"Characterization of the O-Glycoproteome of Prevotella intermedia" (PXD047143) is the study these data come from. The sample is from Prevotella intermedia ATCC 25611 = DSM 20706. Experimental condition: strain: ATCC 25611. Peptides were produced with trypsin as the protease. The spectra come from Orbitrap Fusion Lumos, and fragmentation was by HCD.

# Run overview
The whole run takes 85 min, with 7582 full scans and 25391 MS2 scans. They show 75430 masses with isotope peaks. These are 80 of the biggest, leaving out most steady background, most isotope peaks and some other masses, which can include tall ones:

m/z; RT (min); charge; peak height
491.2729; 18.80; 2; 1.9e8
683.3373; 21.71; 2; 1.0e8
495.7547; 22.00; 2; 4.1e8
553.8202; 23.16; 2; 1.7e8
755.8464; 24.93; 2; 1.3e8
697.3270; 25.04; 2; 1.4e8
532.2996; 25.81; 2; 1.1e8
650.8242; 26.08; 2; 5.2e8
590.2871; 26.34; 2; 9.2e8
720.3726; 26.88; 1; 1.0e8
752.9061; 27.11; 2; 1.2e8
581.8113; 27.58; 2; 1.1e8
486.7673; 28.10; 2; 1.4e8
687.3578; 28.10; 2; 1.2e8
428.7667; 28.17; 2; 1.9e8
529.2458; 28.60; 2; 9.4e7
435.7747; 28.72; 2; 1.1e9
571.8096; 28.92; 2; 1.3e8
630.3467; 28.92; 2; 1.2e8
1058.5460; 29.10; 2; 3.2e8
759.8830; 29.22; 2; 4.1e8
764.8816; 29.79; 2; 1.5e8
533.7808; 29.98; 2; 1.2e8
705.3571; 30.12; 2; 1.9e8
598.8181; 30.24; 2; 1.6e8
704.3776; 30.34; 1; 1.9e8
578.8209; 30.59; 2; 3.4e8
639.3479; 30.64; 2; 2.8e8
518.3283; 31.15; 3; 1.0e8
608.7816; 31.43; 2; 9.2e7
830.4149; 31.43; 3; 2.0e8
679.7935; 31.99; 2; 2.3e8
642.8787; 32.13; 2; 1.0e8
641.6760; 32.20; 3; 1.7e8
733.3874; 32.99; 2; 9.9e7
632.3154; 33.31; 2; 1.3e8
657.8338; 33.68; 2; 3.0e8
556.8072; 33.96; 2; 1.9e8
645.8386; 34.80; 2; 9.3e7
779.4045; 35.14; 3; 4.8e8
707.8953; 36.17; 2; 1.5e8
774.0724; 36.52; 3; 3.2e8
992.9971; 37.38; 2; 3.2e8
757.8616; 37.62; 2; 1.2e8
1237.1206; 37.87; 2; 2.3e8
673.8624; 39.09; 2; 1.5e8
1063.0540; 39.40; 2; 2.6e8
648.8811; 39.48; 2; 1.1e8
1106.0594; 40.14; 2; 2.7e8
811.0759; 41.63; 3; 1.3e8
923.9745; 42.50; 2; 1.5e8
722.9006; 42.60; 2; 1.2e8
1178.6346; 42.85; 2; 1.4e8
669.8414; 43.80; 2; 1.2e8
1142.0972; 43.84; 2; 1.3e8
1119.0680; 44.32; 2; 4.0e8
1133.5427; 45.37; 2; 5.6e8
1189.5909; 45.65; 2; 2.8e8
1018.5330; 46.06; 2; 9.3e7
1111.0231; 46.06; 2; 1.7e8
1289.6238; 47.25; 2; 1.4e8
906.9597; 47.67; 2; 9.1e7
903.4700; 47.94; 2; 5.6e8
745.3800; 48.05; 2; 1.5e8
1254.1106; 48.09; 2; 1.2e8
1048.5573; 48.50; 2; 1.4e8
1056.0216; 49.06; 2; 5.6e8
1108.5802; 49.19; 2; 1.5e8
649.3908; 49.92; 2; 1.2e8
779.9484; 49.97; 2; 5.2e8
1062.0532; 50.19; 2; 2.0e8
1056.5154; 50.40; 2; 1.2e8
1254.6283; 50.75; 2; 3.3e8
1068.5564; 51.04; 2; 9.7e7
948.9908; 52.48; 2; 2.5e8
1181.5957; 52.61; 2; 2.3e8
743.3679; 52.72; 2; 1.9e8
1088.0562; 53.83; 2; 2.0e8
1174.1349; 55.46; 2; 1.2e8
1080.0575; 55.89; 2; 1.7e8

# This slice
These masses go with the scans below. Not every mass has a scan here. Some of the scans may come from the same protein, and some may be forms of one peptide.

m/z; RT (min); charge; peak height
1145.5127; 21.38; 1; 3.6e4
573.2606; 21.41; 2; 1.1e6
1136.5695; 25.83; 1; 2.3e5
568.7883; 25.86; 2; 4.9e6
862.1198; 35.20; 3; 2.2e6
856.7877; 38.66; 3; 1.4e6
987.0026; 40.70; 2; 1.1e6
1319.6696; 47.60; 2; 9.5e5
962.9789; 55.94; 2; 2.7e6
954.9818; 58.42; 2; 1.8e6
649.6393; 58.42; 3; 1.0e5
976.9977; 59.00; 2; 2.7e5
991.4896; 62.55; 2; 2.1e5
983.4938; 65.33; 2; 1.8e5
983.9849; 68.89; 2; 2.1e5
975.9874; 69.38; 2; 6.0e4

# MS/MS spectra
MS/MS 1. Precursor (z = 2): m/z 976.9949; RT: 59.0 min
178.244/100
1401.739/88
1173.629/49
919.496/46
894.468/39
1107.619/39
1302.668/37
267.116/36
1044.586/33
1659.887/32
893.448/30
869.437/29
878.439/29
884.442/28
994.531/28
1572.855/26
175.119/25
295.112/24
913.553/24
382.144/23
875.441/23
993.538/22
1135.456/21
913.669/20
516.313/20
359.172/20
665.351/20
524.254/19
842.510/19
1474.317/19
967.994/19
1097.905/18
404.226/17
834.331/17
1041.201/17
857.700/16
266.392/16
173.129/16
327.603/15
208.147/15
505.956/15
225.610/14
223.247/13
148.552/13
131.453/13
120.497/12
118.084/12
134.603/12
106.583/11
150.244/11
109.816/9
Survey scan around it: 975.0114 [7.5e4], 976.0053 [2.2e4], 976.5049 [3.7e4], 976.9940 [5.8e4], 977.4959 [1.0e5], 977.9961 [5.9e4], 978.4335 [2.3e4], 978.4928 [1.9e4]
Peaks accounted for: 175.119 -> y1 +R | 842.510 -> y7 | 913.553 -> y8 +A | 1044.586 -> y9 +M | 1173.629 -> y10 +E | 1302.668 -> y11 +E | 1401.739 -> y12 +V | 295.112 -> b2 +M[+15.9949]F | 382.144 -> b3 +S | 894.468 -> y16-H2O++ | 267.116 -> a2 | 967.994 -> prec-H2O++
Possible sequences:
#1 M[+15.9949]FSGIVEEMAQVIAIE[+14.0157]R - more likely than not, 80%
Source protein: a variant or close relative of Riboflavin synthase (CTM58_03595, A0A2M8TTI9), if the peptide is right

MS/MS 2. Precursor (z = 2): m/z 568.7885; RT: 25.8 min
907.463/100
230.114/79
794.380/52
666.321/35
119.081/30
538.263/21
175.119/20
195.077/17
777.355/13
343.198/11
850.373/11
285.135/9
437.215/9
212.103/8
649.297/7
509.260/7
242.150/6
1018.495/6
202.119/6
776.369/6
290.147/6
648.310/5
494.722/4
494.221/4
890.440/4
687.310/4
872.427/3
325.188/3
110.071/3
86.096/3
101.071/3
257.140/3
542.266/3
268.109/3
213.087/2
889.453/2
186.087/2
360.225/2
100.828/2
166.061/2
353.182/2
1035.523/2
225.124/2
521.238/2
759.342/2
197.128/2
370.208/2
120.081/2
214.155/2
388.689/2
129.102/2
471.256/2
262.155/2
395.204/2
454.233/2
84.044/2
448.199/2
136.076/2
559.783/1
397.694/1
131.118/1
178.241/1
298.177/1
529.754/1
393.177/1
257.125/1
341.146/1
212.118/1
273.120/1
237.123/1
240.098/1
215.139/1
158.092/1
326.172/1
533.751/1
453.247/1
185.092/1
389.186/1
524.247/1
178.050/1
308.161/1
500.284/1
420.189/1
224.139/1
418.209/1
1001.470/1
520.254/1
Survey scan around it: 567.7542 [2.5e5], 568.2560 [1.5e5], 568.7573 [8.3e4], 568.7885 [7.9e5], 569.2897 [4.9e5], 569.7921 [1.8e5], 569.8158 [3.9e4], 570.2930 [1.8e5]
Peaks accounted for: 175.119 -> y1 +R | 290.147 -> y2 +D | 437.215 -> y3 +F | 538.263 -> y4 +T | 666.321 -> y5 +Q | 794.380 -> y6 +Q | 397.694 -> y6++ | 907.463 -> y7 +L | 454.233 -> y7++ | 1035.523 -> y8 +Q | 230.114 -> b2 +TQ | 343.198 -> b3 +L | 471.256 -> b4 +Q | 158.092 -> y1-NH3 | 273.120 -> y2-NH3 | 420.189 -> y3-NH3 | 520.254 -> y4-H2O | 521.238 -> y4-NH3 | 648.310 -> y5-H2O | 649.297 -> y5-NH3 | 776.369 -> y6-H2O | 777.355 -> y6-NH3 | 388.689 -> y6-H2O++ | 889.453 -> y7-H2O | 890.440 -> y7-NH3 | 1018.495 -> y8-NH3 | 509.260 -> y8-H2O++ | 212.103 -> b2-H2O | 213.087 -> b2-NH3 | 325.188 -> b3-H2O | 326.172 -> b3-NH3 | 453.247 -> b4-H2O | 202.119 -> a2 | 559.783 -> prec-H2O++ | 214.155 -> internal QL-CO | 242.150 -> internal QL | 257.125 -> internal QQ | 370.208 -> internal QLQ | 84.044 -> imm Q-NH3 | 86.096 -> imm L/I | 101.071 -> imm Q | 120.081 -> imm F
Possible sequences:
#1 TQLQQTFDR - almost certain, 99%
Source protein: Mannose-1-phosphate guanylyltransferase (CTM62_05015, A0A2D3L6D3)
Likely also present: FHYYEGYR (2+, m/z 567.75): 285.135 -> b2 | 395.204 -> y3 | 448.199 -> b3 | 524.247 -> y4 | 687.310 -> y5 | 850.373 -> y6

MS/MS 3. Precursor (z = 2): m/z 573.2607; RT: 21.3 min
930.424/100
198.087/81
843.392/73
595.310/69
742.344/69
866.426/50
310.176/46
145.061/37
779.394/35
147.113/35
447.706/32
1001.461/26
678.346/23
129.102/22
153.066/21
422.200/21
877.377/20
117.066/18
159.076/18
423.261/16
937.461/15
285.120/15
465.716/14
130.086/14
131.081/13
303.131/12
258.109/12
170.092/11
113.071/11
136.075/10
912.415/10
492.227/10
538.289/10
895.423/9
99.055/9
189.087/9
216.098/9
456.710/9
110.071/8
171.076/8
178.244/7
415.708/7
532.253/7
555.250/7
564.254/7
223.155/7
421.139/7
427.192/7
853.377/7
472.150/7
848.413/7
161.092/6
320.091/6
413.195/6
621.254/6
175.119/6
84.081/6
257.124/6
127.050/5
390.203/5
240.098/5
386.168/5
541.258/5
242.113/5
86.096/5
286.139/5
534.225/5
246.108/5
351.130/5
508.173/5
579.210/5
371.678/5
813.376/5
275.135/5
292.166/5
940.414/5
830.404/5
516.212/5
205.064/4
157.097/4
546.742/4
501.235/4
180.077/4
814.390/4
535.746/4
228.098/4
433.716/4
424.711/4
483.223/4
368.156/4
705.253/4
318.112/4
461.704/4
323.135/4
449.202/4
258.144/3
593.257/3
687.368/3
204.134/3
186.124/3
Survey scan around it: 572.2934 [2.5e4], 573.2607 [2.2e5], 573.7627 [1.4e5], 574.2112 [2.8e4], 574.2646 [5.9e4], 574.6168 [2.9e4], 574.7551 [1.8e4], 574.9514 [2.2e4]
Peaks accounted for: 147.113 -> y1 +K | 310.176 -> y2 +Y | 423.261 -> y3 +I | 538.289 -> y4 +D | 595.310 -> y5 +G | 742.344 -> y6 +M[+15.9949] | 371.678 -> y6++ | 843.392 -> y7 +T | 422.200 -> y7++ | 930.424 -> y8 +S | 465.716 -> y8++ | 1001.461 -> y9 +A | 501.235 -> y9++ | 145.061 -> b2 +GS | 216.098 -> b3 +A | 303.131 -> b4 +S | 129.102 -> y1-H2O | 130.086 -> y1-NH3 | 292.166 -> y2-H2O | 678.346 -> y6-CH4SO | 779.394 -> y7-CH4SO | 390.203 -> y7-CH4SO++ | 413.195 -> y7-H2O++ | 866.426 -> y8-CH4SO | 912.415 -> y8-H2O | 433.716 -> y8-CH4SO++ | 456.710 -> y8-H2O++ | 937.461 -> y9-CH4SO | 492.227 -> y9-H2O++ | 535.746 -> y10-H2O++ | 127.050 -> b2-H2O | 198.087 -> b3-H2O | 285.120 -> b4-H2O | 386.168 -> b5-H2O | 705.253 -> b8-H2O | 117.066 -> a2 | 275.135 -> a4 | 564.254 -> prec-H2O++ | 131.081 -> internal SA-CO | 159.076 -> internal SA | 161.092 -> internal ST-CO | 171.076 -> internal ST-H2O | 189.087 -> internal ST | 205.064 -> internal M[+15.9949]G | 228.098 -> internal SAS-H2O | 246.108 -> internal SAS | 286.139 -> internal GDI | 320.091 -> internal M[+15.9949]GD | 421.139 -> internal TM[+15.9949]GD | 449.202 -> internal GDIY | 84.081 -> imm K-NH3 | 86.096 -> imm L/I | 136.075 -> imm Y
Possible sequences:
#1 GSASTM[+15.9949]GDIYK - almost certain, 99%
Source protein: Mannose-1-phosphate guanylyltransferase (CTM62_05015, A0A2D3L6D3)

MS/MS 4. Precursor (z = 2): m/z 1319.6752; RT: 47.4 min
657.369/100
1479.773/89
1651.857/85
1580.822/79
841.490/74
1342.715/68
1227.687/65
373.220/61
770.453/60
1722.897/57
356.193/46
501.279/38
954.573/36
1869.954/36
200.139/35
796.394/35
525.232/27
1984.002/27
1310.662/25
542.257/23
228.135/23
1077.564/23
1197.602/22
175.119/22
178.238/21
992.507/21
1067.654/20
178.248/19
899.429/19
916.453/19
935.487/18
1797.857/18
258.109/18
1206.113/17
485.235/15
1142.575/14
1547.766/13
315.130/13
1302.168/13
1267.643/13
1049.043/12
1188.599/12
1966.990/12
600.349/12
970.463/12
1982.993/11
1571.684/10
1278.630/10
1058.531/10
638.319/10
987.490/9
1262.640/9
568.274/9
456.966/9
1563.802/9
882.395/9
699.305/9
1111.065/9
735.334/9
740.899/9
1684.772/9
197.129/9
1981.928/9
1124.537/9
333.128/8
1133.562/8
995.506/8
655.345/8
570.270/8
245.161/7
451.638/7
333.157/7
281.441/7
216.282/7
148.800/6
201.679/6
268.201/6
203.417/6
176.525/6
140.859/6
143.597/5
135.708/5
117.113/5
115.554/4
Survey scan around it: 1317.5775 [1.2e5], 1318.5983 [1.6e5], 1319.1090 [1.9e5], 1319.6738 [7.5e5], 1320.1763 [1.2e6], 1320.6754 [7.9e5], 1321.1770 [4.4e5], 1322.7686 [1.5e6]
Peaks accounted for: 175.119 -> y1 +R | 373.220 -> y3 +PT | 501.279 -> y4 +Q | 600.349 -> y5 +V | 657.369 -> y6 +G | 770.453 -> y7 +L | 841.490 -> y8 +A | 954.573 -> y9 +L | 1067.654 -> y10 +L | 1227.687 -> y11 +C[+57.0215] | 1342.715 -> y12 +D | 1479.773 -> y13 +H | 1580.822 -> y14 +T | 1651.857 -> y15 +A | 1722.897 -> y16 +A | 1869.954 -> y17 +F | 935.487 -> y17++ | 1984.002 -> y18 +N | 992.507 -> y18++ | 1049.043 -> y19++ +L | 1077.564 -> y20++ +G | 1206.113 -> y22++ +QE | 228.135 -> b2 +NI | 356.193 -> b3 +Q | 485.235 -> b4 +E | 542.257 -> b5 +G | 655.345 -> b6 +L | 916.453 -> b8 +NF | 987.490 -> b9 +A | 1058.531 -> b10 +A | 1571.684 -> b14 | 1684.772 -> b15 +L | 1797.857 -> b16 +L | 899.429 -> b16++ | 1133.562 -> b21++ | 1563.802 -> y14-NH3 | 1966.990 -> y18-NH3 | 1197.602 -> y22-NH3++ | 525.232 -> b5-NH3 | 638.319 -> b6-NH3 | 970.463 -> b9-NH3 | 1278.630 -> b12-H2O | 200.139 -> a2 | 1310.662 -> prec-H2O++ | 258.109 -> internal QE | 315.130 -> internal QEG | 333.157 -> internal NFA
Possible sequences:
#1 NIQEGLNFAATHDC[+57.0215]LLALGVQPTR - almost certain, 99%
Source protein: Mannose-1-phosphate guanylyltransferase (CTM62_05015, A0A2D3L6D3)

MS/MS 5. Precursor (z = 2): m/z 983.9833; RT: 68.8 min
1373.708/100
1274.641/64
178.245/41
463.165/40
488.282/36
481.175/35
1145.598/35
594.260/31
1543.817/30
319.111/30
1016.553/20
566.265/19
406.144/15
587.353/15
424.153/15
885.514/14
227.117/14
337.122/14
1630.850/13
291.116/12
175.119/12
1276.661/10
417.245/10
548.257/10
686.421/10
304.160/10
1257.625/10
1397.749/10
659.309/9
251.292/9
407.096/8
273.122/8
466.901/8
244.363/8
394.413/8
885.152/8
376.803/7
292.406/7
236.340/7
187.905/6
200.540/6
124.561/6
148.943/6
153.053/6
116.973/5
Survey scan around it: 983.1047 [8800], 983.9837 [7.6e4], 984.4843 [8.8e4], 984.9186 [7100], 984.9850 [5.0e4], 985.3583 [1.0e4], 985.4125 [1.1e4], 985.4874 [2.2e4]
Peaks accounted for: 175.119 -> y1 +R | 304.160 -> y2 +E | 417.245 -> y3 +I | 488.282 -> y4 +A | 587.353 -> y5 +V | 686.421 -> y6 +V | 885.514 -> y8 +AQ | 1016.553 -> y9 +M | 1145.598 -> y10 +E | 1274.641 -> y11 +E | 1373.708 -> y12 +V | 1543.817 -> y14 +GI | 1630.850 -> y15 +S | 337.122 -> b2 +[+42.0106]-M[+15.9949]F | 424.153 -> b3 +S | 481.175 -> b4 +G | 594.260 -> b5 +I | 1257.625 -> y11-NH3 | 273.122 -> b2-CH4SO | 319.111 -> b2-H2O | 406.144 -> b3-H2O | 463.165 -> b4-H2O | 566.265 -> a5
Possible sequences:
#1 [+42.0106]-M[+15.9949]FSGIVEEMAQVVAIER - almost certain, 99%
Source protein: Riboflavin synthase (CTM58_03595, A0A2M8TTI9)

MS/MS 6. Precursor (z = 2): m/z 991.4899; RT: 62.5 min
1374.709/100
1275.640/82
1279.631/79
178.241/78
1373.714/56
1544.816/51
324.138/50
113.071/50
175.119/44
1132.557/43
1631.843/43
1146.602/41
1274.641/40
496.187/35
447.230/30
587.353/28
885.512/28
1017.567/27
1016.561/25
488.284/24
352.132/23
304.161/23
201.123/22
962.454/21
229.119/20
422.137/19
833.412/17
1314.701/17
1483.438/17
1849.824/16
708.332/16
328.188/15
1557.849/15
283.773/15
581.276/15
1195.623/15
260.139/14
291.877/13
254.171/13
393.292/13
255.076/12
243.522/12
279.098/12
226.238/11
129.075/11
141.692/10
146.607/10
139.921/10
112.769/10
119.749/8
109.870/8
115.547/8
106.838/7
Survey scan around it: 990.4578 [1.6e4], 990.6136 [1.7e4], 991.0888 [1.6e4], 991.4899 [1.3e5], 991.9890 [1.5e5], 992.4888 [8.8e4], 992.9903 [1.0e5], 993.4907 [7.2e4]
Relative to scan 5, the neutral mass is about 15.01 Da heavier. The peaks in common include that scan's y1, y2, y4, y5, y8, y9, y11 and y12. Shifted by that mass: that scan's b2 to 352.132, b4 to 496.187.
Peaks accounted for: 175.119 -> y1 +R | 304.161 -> y2 +E | 488.284 -> y4 +AI | 587.353 -> y5 +V | 885.512 -> y8 +AQV | 1016.561 -> y9 +M | 1274.641 -> y11 +EE | 1373.714 -> y12 +V | 352.132 -> b2 +[+57.0215]-M[+15.9949]F | 496.187 -> b4 +SG | 708.332 -> b6 +IV | 324.138 -> a2 | 1017.567 -> y9 13C
Possible sequences:
#1 [+57.0215]-M[+15.9949]FSGIVEEMAQVVAIER - more likely than not, 70%
Source protein: Riboflavin synthase (CTM58_03595, A0A2M8TTI9), if the peptide is right

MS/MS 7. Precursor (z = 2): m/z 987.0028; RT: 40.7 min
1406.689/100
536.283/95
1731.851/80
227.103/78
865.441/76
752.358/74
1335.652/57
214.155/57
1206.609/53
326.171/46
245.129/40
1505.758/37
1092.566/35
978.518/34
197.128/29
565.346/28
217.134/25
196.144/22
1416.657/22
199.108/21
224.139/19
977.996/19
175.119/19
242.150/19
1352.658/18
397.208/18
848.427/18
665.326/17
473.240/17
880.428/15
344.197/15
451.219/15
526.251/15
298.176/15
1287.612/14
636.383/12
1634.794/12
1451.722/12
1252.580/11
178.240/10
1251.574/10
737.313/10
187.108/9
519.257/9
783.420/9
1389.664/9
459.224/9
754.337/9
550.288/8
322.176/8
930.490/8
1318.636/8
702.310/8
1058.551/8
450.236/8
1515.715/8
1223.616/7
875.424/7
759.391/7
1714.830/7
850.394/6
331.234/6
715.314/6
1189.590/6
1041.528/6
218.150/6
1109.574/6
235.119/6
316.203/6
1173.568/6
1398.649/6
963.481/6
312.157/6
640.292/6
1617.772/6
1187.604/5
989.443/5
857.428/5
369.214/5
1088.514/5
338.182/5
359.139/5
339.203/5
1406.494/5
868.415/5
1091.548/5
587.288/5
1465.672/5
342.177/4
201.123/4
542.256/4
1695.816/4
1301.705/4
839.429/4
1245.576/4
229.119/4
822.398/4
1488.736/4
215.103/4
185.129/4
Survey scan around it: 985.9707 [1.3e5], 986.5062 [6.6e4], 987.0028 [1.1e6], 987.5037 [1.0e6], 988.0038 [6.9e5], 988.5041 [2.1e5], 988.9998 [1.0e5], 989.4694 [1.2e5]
Peaks accounted for: 175.119 -> y1 +R | 338.182 -> y2 +Y | 536.283 -> y4 +PT | 665.326 -> y5 +E | 752.358 -> y6 +S | 865.441 -> y7 +I | 978.518 -> y8 +I | 1092.566 -> y9 +N | 1206.609 -> y10 +N | 1335.652 -> y11 +E | 1406.689 -> y12 +A | 1505.758 -> y13 +V | 1634.794 -> y14 +E | 1731.851 -> y15 +P | 242.150 -> b2 +QL | 339.203 -> b3 +P | 519.257 -> y4-NH3 | 1189.590 -> y10-NH3 | 1318.636 -> y11-NH3 | 1389.664 -> y12-NH3 | 1488.736 -> y13-NH3 | 1617.772 -> y14-NH3 | 1714.830 -> y15-NH3 | 857.428 -> y15-H2O++ | 224.139 -> b2-H2O | 322.176 -> b3-NH3 | 450.236 -> b4-H2O | 451.219 -> b4-NH3 | 550.288 -> b5-NH3 | 214.155 -> a2 | 977.996 -> prec-H2O++ | 199.108 -> internal PT | 201.123 -> internal IS | 227.103 -> internal PE | 229.119 -> internal EV | 326.171 -> internal PEV | 342.177 -> internal NNI | 397.208 -> internal PEVA | 526.251 -> internal PEVAE | 640.292 -> internal PEVAEN
Possible sequences:
#1 QLPEVAENNIISEPTYR - almost certain, 99%
Source protein: Mannose-1-phosphate guanylyltransferase (CTM62_05015, A0A2D3L6D3)
Likely also present: DVPFVENDQFM[+15.9949]APHIAK (2+, m/z 987.48): 215.103 -> b2 | 218.150 -> y2 | 312.157 -> b3 | 331.234 -> y3 | 459.224 -> b4 | 565.346 -> y5 | 636.383 -> y6 | 783.420 -> y7 | 930.490 -> y8 | 1058.551 -> y9 | 1173.568 -> y10 | 1287.612 -> y11 | 1416.657 -> y12 | 1515.715 -> y13

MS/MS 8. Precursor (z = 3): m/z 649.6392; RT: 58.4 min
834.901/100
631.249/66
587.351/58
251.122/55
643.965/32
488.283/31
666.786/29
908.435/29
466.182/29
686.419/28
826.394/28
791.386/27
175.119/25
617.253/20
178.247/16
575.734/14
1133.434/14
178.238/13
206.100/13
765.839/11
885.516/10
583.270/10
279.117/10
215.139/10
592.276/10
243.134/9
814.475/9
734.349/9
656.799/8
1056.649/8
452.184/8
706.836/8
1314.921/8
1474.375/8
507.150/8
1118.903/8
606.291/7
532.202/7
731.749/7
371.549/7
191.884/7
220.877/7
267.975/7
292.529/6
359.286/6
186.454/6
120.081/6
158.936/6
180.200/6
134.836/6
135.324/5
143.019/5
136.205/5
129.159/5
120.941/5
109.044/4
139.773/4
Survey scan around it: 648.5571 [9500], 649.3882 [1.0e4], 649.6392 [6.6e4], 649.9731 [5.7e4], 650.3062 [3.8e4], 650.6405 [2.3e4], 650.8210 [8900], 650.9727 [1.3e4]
Against scan 5, this peptide measures about 20.06 Da lighter. Recurring here: that scan's y1, y4, y5, y6 and y8.
Peaks accounted for: 175.119 -> y1 +R | 488.283 -> y4 +AIE | 587.351 -> y5 +V | 686.419 -> y6 +V | 814.475 -> y7 +Q | 885.516 -> y8 +A | 592.276 -> y10++ +E[+37.9469]M | 656.799 -> y11++ +E | 791.386 -> y14++ +GIV | 834.901 -> y15++ +S | 908.435 -> y16++ +F | 279.117 -> b2 +MF | 1133.434 -> b10 | 583.270 -> y10-H2O++ | 826.394 -> y15-NH3++ | 251.122 -> a2 | 643.965 -> prec-NH3+++ | 215.139 -> internal IE-CO | 243.134 -> internal IE | 120.081 -> imm F
Possible sequences:
#1 MFSGIVEEMAQVVAIER, carrying a calcium ion in place of two protons (+37.947 Da) at an undetermined site - highly likely, 90%
Source protein: Riboflavin synthase (CTM58_03595, A0A2M8TTI9)

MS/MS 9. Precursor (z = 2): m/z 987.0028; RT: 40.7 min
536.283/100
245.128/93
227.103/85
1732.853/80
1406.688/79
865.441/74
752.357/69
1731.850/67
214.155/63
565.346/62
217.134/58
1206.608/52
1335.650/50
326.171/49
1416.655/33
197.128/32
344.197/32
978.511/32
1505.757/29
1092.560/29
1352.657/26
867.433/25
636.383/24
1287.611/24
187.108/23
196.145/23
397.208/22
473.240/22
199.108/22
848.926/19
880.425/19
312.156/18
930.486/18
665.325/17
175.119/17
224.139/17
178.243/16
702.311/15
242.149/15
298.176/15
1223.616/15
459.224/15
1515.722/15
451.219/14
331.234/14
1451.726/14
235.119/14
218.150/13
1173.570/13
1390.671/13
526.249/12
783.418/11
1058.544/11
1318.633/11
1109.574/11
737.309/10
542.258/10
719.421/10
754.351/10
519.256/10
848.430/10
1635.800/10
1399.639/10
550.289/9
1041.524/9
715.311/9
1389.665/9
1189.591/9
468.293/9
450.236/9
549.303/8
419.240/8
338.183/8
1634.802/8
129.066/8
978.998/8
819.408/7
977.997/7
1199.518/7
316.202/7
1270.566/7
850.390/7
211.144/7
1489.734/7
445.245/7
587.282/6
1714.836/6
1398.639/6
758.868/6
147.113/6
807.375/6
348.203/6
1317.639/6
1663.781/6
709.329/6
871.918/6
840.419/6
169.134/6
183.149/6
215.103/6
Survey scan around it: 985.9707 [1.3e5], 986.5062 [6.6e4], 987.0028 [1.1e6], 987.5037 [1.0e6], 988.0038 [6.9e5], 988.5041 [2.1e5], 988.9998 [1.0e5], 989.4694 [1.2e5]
Same precursor as scan 7 and at about the same time. Recurring here: scan 7's y7, y9, y10, y11, y12, y13, y14 and y15.
Peaks accounted for: 175.119 -> y1 +R | 338.183 -> y2 +Y | 536.283 -> y4 +PT | 665.325 -> y5 +E | 752.357 -> y6 +S | 865.441 -> y7 +I | 1092.560 -> y9 +NI | 1206.608 -> y10 +N | 1335.650 -> y11 +E | 1406.688 -> y12 +A | 1505.757 -> y13 +V | 1634.802 -> y14 +E | 1731.850 -> y15 +P | 242.149 -> b2 +QL | 519.256 -> y4-NH3 | 1189.591 -> y10-NH3 | 1317.639 -> y11-H2O | 1318.633 -> y11-NH3 | 1389.665 -> y12-NH3 | 1714.836 -> y15-NH3 | 224.139 -> b2-H2O | 450.236 -> b4-H2O | 451.219 -> b4-NH3 | 549.303 -> b5-H2O | 550.289 -> b5-NH3 | 214.155 -> a2 | 977.997 -> prec-H2O++ | 183.149 -> internal LP-CO | 199.108 -> internal PT | 211.144 -> internal LP | 227.103 -> internal PE | 326.171 -> internal PEV | 397.208 -> internal PEVA | 526.249 -> internal PEVAE | 1390.671 -> y12-NH3 13C | 1635.800 -> y14 13C | 1732.853 -> y15 13C
Possible sequences:
#1 QLPEVAENNIISEPTYR - almost certain, 99%
Source protein: Mannose-1-phosphate guanylyltransferase (CTM62_05015, A0A2D3L6D3)
Likely also present: DVPFVENDQFM[+15.9949]APHIAK (2+, m/z 987.48): 147.113 -> y1 | 215.103 -> b2 | 218.150 -> y2 | 312.156 -> b3 | 331.234 -> y3 | 459.224 -> b4 | 468.293 -> y4 | 565.346 -> y5 | 636.383 -> y6 | 783.418 -> y7 | 930.486 -> y8 | 1058.544 -> y9 | 1173.570 -> y10 | 1287.611 -> y11 | 1416.655 -> y12 | 1515.722 -> y13

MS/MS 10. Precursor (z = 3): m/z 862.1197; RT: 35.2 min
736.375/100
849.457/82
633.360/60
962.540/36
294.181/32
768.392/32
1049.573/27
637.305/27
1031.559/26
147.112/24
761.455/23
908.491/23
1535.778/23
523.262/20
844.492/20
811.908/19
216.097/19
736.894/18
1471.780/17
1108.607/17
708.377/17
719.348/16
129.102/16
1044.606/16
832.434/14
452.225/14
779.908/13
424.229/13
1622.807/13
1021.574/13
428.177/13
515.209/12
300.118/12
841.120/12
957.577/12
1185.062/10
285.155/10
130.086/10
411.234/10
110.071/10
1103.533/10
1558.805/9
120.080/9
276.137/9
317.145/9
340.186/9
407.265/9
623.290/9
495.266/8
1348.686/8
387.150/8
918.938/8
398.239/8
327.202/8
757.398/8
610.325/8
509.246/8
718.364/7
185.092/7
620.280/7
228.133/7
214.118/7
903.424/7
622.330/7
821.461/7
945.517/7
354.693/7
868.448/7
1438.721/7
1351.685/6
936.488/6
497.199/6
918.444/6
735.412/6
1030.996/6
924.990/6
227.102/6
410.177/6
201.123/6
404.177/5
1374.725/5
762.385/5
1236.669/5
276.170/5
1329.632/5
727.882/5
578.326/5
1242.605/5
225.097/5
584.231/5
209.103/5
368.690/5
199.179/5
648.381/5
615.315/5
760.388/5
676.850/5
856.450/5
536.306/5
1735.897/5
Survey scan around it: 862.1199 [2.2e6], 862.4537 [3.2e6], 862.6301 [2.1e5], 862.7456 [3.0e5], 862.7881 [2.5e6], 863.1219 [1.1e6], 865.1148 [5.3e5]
Peaks accounted for: 147.112 -> y1 +K | 294.181 -> y2 +F | 407.265 -> y3 +I | 536.306 -> y4 +E | 633.360 -> y5 +P | 761.455 -> y6 +K | 908.491 -> y7 +M[+15.9949] | 1021.574 -> y8 +I | 1108.607 -> y9 +S | 1236.669 -> y10 +Q | 1351.685 -> y11 +D | 1438.721 -> y12 +S | 1535.778 -> y13 +P | 768.392 -> y13++ | 1622.807 -> y14 +S | 811.908 -> y14++ | 1735.897 -> y15 +I | 868.448 -> y15++ | 924.990 -> y16++ +I | 757.398 -> y20+++ | 228.133 -> b2 +IN | 452.225 -> b4 +SH | 523.262 -> b5 +A | 637.305 -> b6 +N | 736.375 -> b7 +V | 368.690 -> b7++ | 849.457 -> b8 +I | 962.540 -> b9 +I | 1049.573 -> b10 +S | 1348.686 -> b13 +PSD | 129.102 -> y1-H2O | 130.086 -> y1-NH3 | 276.170 -> y2-H2O | 844.492 -> y7-CH4SO | 957.577 -> y8-CH4SO | 1044.606 -> y9-CH4SO | 610.325 -> y10-NH3++ | 1374.725 -> y12-CH4SO | 1471.780 -> y13-CH4SO | 1558.805 -> y14-CH4SO | 779.908 -> y14-CH4SO++ | 620.280 -> b6-NH3 | 718.364 -> b7-H2O | 719.348 -> b7-NH3 | 832.434 -> b8-NH3 | 945.517 -> b9-NH3 | 424.229 -> a4 | 495.266 -> a5 | 708.377 -> a7 | 821.461 -> a8 | 856.450 -> prec-NH3+++ | 185.092 -> internal SP | 201.123 -> internal IS | 209.103 -> internal HA | 214.118 -> internal NV | 216.097 -> internal QS | 225.097 -> internal SH | 227.102 -> internal PE | 276.137 -> internal M[+15.9949]K | 285.155 -> internal ANV | 300.118 -> internal PSD | 327.202 -> internal NVI | 340.186 -> internal PEI | 387.150 -> internal SPSD | 398.239 -> internal ANVI | 410.177 -> internal NSHA | 428.177 -> internal PSDQ | 515.209 -> internal PSDQS | 110.071 -> imm H | 120.080 -> imm F
Possible sequences:
#1 INSHANVIISPSDQSIM[+15.9949]KPEIFK - almost certain, 99%
Source protein: Mannose-1-phosphate guanylyltransferase (CTM62_05015, A0A2D3L6D3)

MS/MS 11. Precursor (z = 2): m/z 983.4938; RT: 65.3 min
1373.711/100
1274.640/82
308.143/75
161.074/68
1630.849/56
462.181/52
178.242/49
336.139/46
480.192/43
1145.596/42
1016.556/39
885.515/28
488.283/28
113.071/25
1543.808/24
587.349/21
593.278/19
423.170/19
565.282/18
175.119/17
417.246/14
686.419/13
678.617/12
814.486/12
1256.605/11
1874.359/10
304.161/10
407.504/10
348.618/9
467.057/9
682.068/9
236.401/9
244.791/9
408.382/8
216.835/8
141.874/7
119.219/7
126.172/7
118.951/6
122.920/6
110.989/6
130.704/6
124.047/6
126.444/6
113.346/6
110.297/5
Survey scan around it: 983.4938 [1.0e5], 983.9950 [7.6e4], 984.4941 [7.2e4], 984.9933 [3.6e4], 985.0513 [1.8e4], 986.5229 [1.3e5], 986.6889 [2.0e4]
Against scan 8, the neutral mass is about 19.08 Da heavier. Recurring here: scan 8's y1, y4, y5, y6, y7 and y8.
Peaks accounted for: 175.119 -> y1 +R | 304.161 -> y2 +E | 417.246 -> y3 +I | 488.283 -> y4 +A | 587.349 -> y5 +V | 686.419 -> y6 +V | 814.486 -> y7 +Q | 885.515 -> y8 +A | 1016.556 -> y9 +M | 1145.596 -> y10 +E | 1274.640 -> y11 +E | 1373.711 -> y12 +V | 1543.808 -> y14 +GI | 1630.849 -> y15 +S | 336.139 -> b2 +[+57.0215]-MF | 423.170 -> b3 +S | 480.192 -> b4 +G | 593.278 -> b5 +I | 462.181 -> b4-H2O | 161.074 -> a1 | 308.143 -> a2 | 565.282 -> a5
Possible sequences:
#1 [+57.0215]-MFSGIVEEMAQVVAIER - about even, 60%
#2 M[+57.0215]FSGIVEEMAQVVAIER - less likely, 10%
Source protein: Riboflavin synthase (CTM58_03595, A0A2M8TTI9), if the peptide is right

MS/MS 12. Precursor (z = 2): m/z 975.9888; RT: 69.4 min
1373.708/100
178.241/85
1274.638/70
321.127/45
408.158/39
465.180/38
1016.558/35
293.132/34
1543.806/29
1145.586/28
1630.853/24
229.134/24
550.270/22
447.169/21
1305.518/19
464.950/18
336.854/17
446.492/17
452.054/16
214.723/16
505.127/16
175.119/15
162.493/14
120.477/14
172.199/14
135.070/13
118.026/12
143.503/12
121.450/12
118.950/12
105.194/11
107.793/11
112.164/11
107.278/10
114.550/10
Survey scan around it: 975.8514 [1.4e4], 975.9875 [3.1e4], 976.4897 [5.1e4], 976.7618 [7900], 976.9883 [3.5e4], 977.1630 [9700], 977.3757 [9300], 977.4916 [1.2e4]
Against scan 5, this peptide measures about 15.99 Da lighter. Shared peaks include scan 5's y1, y9, y10, y11, y12, y14 and y15. Moved by the same mass: scan 5's b2 to 321.127, b3 to 408.158, b4 to 465.180.
Peaks accounted for: 175.119 -> y1 +R | 1016.558 -> y9 | 1145.586 -> y10 +E | 1274.638 -> y11 +E | 1373.708 -> y12 +V | 1543.806 -> y14 +GI | 1630.853 -> y15 +S | 321.127 -> b2 +[+42.0106]-MF | 408.158 -> b3 +S | 465.180 -> b4 +G | 447.169 -> b4-H2O | 293.132 -> a2
Possible sequences:
#1 [+42.0106]-MFSGIVEEMAQVVAIER - almost certain, 99%
Source protein: Riboflavin synthase (CTM58_03595, A0A2M8TTI9)

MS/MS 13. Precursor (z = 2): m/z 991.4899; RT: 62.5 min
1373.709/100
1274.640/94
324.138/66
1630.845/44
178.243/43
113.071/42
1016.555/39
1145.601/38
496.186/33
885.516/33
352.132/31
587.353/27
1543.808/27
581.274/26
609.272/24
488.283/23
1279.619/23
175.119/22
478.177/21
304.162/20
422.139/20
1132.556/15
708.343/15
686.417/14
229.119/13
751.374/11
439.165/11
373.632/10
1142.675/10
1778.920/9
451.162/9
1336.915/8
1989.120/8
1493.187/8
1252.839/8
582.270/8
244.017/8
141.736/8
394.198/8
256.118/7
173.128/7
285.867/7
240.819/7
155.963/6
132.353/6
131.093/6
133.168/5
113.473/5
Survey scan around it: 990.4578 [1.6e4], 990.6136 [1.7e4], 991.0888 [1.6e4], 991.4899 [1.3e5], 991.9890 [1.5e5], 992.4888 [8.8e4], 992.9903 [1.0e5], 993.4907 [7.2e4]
Relative to scan 5, the neutral mass is about 15.01 Da heavier. Recurring here: that scan's y6, y8, y9, y10, y11, y12, y14 and y15. Shifted by that mass: that scan's b2 to 352.132, b3 to 439.165, b4 to 496.186, b5 to 609.272.
Peaks accounted for: 175.119 -> y1 +R | 304.162 -> y2 +E | 488.283 -> y4 +AI | 587.353 -> y5 +V | 686.417 -> y6 +V | 885.516 -> y8 +AQ | 1016.555 -> y9 +M | 1145.601 -> y10 +E | 1274.640 -> y11 +E | 1373.709 -> y12 +V | 1543.808 -> y14 +GI | 1630.845 -> y15 +S | 352.132 -> b2 +[+57.0215]-M[+15.9949]F | 439.165 -> b3 +S | 496.186 -> b4 +G | 609.272 -> b5 +I | 708.343 -> b6 +V | 478.177 -> b4-H2O | 324.138 -> a2 | 581.274 -> a5 | 229.119 -> internal VE
Possible sequences:
#1 [+57.0215]-M[+15.9949]FSGIVEEMAQVVAIER - more likely than not, 65%
Source protein: Riboflavin synthase (CTM58_03595, A0A2M8TTI9), if the peptide is right

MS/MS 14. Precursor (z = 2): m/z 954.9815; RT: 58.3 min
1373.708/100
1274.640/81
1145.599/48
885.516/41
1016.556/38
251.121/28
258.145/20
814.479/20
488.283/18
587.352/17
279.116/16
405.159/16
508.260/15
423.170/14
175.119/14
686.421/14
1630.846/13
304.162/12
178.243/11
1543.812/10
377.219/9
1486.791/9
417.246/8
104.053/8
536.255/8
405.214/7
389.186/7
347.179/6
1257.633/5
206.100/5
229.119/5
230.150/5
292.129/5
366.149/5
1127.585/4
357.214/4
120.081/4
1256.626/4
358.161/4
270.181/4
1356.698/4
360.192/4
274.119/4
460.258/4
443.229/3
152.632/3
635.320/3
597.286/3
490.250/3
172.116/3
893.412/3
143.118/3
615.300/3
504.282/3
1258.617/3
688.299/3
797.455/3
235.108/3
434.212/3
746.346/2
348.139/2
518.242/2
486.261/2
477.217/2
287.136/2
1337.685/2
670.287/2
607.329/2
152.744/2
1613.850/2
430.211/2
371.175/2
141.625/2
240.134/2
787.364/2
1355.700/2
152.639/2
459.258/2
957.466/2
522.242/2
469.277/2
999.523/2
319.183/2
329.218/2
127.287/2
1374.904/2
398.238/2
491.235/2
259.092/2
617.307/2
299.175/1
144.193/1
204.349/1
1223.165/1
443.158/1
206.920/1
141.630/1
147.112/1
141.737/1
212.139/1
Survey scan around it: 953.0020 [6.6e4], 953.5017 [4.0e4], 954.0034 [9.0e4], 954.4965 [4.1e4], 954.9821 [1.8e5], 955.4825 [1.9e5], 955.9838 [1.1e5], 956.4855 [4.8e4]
Against scan 8, this peptide measures about 37.95 Da lighter. Recurring here: scan 8's b2, y1, y4, y5, y6, y7 and y8.
Peaks accounted for: 175.119 -> y1 +R | 304.162 -> y2 +E | 417.246 -> y3 +I | 488.283 -> y4 +A | 587.352 -> y5 +V | 686.421 -> y6 +V | 814.479 -> y7 +Q | 885.516 -> y8 +A | 1016.556 -> y9 +M | 1145.599 -> y10 +E | 1274.640 -> y11 +E | 1373.708 -> y12 +V | 1486.791 -> y13 +I | 1543.812 -> y14 +G | 1630.846 -> y15 +S | 279.116 -> b2 +MF | 366.149 -> b3 +S | 423.170 -> b4 +G | 536.255 -> b5 +I | 635.320 -> b6 +V | 893.412 -> b8 +EE | 287.136 -> y2-NH3 | 797.455 -> y7-NH3 | 999.523 -> y9-NH3 | 1127.585 -> y10-H2O | 1256.626 -> y11-H2O | 1355.700 -> y12-H2O | 348.139 -> b3-H2O | 405.159 -> b4-H2O | 518.242 -> b5-H2O | 617.307 -> b6-H2O | 251.121 -> a2 | 508.260 -> a5 | 607.329 -> a6 | 229.119 -> internal VE | 235.108 -> internal FS | 240.134 -> internal SGI-H2O | 258.145 -> internal SGI | 259.092 -> internal EE | 270.181 -> internal GIV | 274.119 -> internal FSG-H2O | 292.129 -> internal FSG | 357.214 -> internal SGIV | 358.161 -> internal VEE | 398.238 -> internal AQVV | 405.214 -> internal FSGI | 430.211 -> internal MAQV | 104.053 -> imm M | 120.081 -> imm F | 1257.633 -> y11-H2O 13C
Possible sequences:
#1 MFSGIVEEMAQVVAIER - almost certain, 99%
Source protein: Riboflavin synthase (CTM58_03595, A0A2M8TTI9)

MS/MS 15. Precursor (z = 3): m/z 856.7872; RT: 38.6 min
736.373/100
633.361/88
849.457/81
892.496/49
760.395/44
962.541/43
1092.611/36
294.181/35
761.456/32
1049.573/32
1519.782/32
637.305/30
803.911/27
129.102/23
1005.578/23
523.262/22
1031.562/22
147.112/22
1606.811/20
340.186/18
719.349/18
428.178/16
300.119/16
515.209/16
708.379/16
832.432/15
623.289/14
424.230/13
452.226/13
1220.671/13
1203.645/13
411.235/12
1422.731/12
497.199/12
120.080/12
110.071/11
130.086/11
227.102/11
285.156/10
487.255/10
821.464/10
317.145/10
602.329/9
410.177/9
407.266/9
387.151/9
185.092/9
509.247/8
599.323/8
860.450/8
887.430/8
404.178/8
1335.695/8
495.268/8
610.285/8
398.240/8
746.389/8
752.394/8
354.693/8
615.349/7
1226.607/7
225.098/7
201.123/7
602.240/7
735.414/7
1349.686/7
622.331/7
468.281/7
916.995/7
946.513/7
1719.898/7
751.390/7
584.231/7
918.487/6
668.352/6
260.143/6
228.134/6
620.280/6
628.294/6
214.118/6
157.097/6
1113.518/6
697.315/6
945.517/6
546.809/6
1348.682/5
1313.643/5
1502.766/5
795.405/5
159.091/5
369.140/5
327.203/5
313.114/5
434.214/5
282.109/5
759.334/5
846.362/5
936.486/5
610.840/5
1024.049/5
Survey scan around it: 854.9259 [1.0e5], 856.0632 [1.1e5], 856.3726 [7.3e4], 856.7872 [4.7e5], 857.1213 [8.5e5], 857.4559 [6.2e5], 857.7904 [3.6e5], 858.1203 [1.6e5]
Compared with scan 10, this peptide measures about 16.00 Da lighter. The peaks in common include scan 10's b9, b10, b13, y1, y2, y3, y5 and y6. Shifted by that mass: that scan's y7 to 892.496, y8 to 1005.578, y9 to 1092.611, y10 to 1220.671, y11 to 1335.695.
Peaks accounted for: 147.112 -> y1 +K | 294.181 -> y2 +F | 407.266 -> y3 +I | 633.361 -> y5 +PE | 761.456 -> y6 +K | 892.496 -> y7 +M | 1005.578 -> y8 +I | 1092.611 -> y9 +S | 546.809 -> y9++ | 1220.671 -> y10 +Q | 610.840 -> y10++ | 1335.695 -> y11 +D | 668.352 -> y11++ | 1422.731 -> y12 +S | 1519.782 -> y13 +P | 760.395 -> y13++ | 1606.811 -> y14 +S | 803.911 -> y14++ | 1719.898 -> y15 +I | 860.450 -> y15++ | 916.995 -> y16++ +I | 228.134 -> b2 +IN | 452.226 -> b4 +SH | 523.262 -> b5 +A | 637.305 -> b6 +N | 736.373 -> b7 +V | 849.457 -> b8 +I | 962.541 -> b9 +I | 1049.573 -> b10 +S | 1348.682 -> b13 +PSD | 129.102 -> y1-H2O | 130.086 -> y1-NH3 | 260.143 -> y4-NH3++ | 615.349 -> y5-H2O | 1203.645 -> y10-NH3 | 602.329 -> y10-NH3++ | 1502.766 -> y13-NH3 | 751.390 -> y13-H2O++ | 434.214 -> b4-H2O | 620.280 -> b6-NH3 | 719.349 -> b7-NH3 | 832.432 -> b8-NH3 | 945.517 -> b9-NH3 | 1031.562 -> b10-H2O | 424.230 -> a4 | 495.268 -> a5 | 708.379 -> a7 | 821.464 -> a8 | 157.097 -> internal SP-CO | 185.092 -> internal SP | 201.123 -> internal IS | 214.118 -> internal NV | 225.098 -> internal SH | 227.102 -> internal PE | 282.109 -> internal PSD-H2O | 285.156 -> internal ANV | 300.119 -> internal PSD | 327.203 -> internal NVI | 340.186 -> internal PEI | 387.151 -> internal SPSD | 398.240 -> internal ANVI | 410.177 -> internal NSHA | 428.178 -> internal PSDQ | 468.281 -> internal KPEI | 487.255 -> internal PEIF | 515.209 -> internal PSDQS | 628.294 -> internal PSDQSI | 110.071 -> imm H | 120.080 -> imm F | 946.513 -> b9-NH3 13C | 1349.686 -> b13 13C
Possible sequences:
#1 INSHANVIISPSDQSIMKPEIFK - almost certain, 99%
Source protein: Mannose-1-phosphate guanylyltransferase (CTM62_05015, A0A2D3L6D3)

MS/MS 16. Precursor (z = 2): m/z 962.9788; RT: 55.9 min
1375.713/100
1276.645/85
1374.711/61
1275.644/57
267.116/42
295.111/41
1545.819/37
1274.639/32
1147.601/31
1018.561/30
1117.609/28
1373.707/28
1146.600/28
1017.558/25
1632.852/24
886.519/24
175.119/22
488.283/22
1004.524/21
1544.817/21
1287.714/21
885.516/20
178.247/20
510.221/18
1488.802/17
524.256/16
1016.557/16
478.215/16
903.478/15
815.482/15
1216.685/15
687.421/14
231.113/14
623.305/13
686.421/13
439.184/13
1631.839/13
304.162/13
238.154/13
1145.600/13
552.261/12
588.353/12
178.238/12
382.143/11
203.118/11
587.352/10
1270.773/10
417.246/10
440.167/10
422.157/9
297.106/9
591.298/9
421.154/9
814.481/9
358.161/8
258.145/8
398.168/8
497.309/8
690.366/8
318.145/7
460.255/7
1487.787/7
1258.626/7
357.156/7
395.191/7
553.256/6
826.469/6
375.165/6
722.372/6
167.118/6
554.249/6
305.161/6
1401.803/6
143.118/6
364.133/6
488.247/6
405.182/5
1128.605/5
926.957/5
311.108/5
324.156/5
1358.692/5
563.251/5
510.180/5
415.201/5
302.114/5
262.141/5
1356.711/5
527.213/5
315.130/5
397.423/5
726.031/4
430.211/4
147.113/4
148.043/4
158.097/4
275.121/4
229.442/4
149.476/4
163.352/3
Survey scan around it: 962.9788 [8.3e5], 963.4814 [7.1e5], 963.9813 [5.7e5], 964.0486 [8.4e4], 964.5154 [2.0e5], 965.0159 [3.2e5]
Against scan 14, the neutral mass is about 15.99 Da heavier. The peaks in common include scan 14's y5, y6, y7, y8, y9, y10, y11 and y12. Moved by the same mass: scan 14's b2 to 295.111, b3 to 382.143.
Peaks accounted for: 175.119 -> y1 +R | 304.162 -> y2 +E | 417.246 -> y3 +I | 488.283 -> y4 +A | 587.352 -> y5 +V | 686.421 -> y6 +V | 814.481 -> y7 +Q | 885.516 -> y8 +A | 1016.557 -> y9 +M | 1145.600 -> y10 +E | 1274.639 -> y11 +E | 1373.707 -> y12 +V | 295.111 -> b2 +M[+15.9949]F | 382.143 -> b3 +S | 231.113 -> b2-CH4SO | 318.145 -> b3-CH4SO | 364.133 -> b3-H2O | 375.165 -> b4-CH4SO | 421.154 -> b4-H2O | 488.247 -> b5-CH4SO | 267.116 -> a2 | 258.145 -> internal SGI | 358.161 -> internal VEE | 430.211 -> internal MAQV
Possible sequences:
#1 M[+15.9949]FSGIVEEMAQVVAIER - almost certain, 99%
Source protein: Riboflavin synthase (CTM58_03595, A0A2M8TTI9)

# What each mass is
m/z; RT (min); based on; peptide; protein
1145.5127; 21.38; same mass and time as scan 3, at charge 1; GSASTM[+15.9949]GDIYK; Mannose-1-phosphate guanylyltransferase (A0A2D3L6D3)
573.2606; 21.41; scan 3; GSASTM[+15.9949]GDIYK; Mannose-1-phosphate guanylyltransferase (A0A2D3L6D3)
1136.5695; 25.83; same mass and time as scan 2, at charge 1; TQLQQTFDR; Mannose-1-phosphate guanylyltransferase (A0A2D3L6D3)
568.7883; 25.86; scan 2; TQLQQTFDR; Mannose-1-phosphate guanylyltransferase (A0A2D3L6D3)
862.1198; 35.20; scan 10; INSHANVIISPSDQSIM[+15.9949]KPEIFK; Mannose-1-phosphate guanylyltransferase (A0A2D3L6D3)
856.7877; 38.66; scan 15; INSHANVIISPSDQSIMKPEIFK; Mannose-1-phosphate guanylyltransferase (A0A2D3L6D3)
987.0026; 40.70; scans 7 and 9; QLPEVAENNIISEPTYR; Mannose-1-phosphate guanylyltransferase (A0A2D3L6D3)
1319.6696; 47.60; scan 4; NIQEGLNFAATHDC[+57.0215]LLALGVQPTR; Mannose-1-phosphate guanylyltransferase (A0A2D3L6D3)
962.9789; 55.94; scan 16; M[+15.9949]FSGIVEEMAQVVAIER; Riboflavin synthase (A0A2M8TTI9)
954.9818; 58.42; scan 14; MFSGIVEEMAQVVAIER; Riboflavin synthase (A0A2M8TTI9)
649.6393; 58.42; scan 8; MFSGIVEEMAQVVAIER plus a calcium ion in place of two protons (+37.947 Da), site not determined; Riboflavin synthase (A0A2M8TTI9)
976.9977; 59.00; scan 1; M[+15.9949]FSGIVEEMAQVIAIE[+14.0157]R (uncertain); a variant or close relative of Riboflavin synthase (A0A2M8TTI9), if the peptide is right
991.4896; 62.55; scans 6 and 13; [+57.0215]-M[+15.9949]FSGIVEEMAQVVAIER (uncertain); Riboflavin synthase (A0A2M8TTI9), if the peptide is right
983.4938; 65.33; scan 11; [+57.0215]-MFSGIVEEMAQVVAIER (uncertain); Riboflavin synthase (A0A2M8TTI9), if the peptide is right
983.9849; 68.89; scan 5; [+42.0106]-M[+15.9949]FSGIVEEMAQVVAIER; Riboflavin synthase (A0A2M8TTI9)
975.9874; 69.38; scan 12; [+42.0106]-MFSGIVEEMAQVVAIER; Riboflavin synthase (A0A2M8TTI9)

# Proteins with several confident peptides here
- Scans 2, 3, 4, 7, 9, 10 and 15: 5 peptides of Mannose-1-phosphate guanylyltransferase (CTM62_05015, A0A2D3L6D3). These scans cover residues 42-50, 75-91, 107-129, 131-154 and 165-175 of its 364 residues.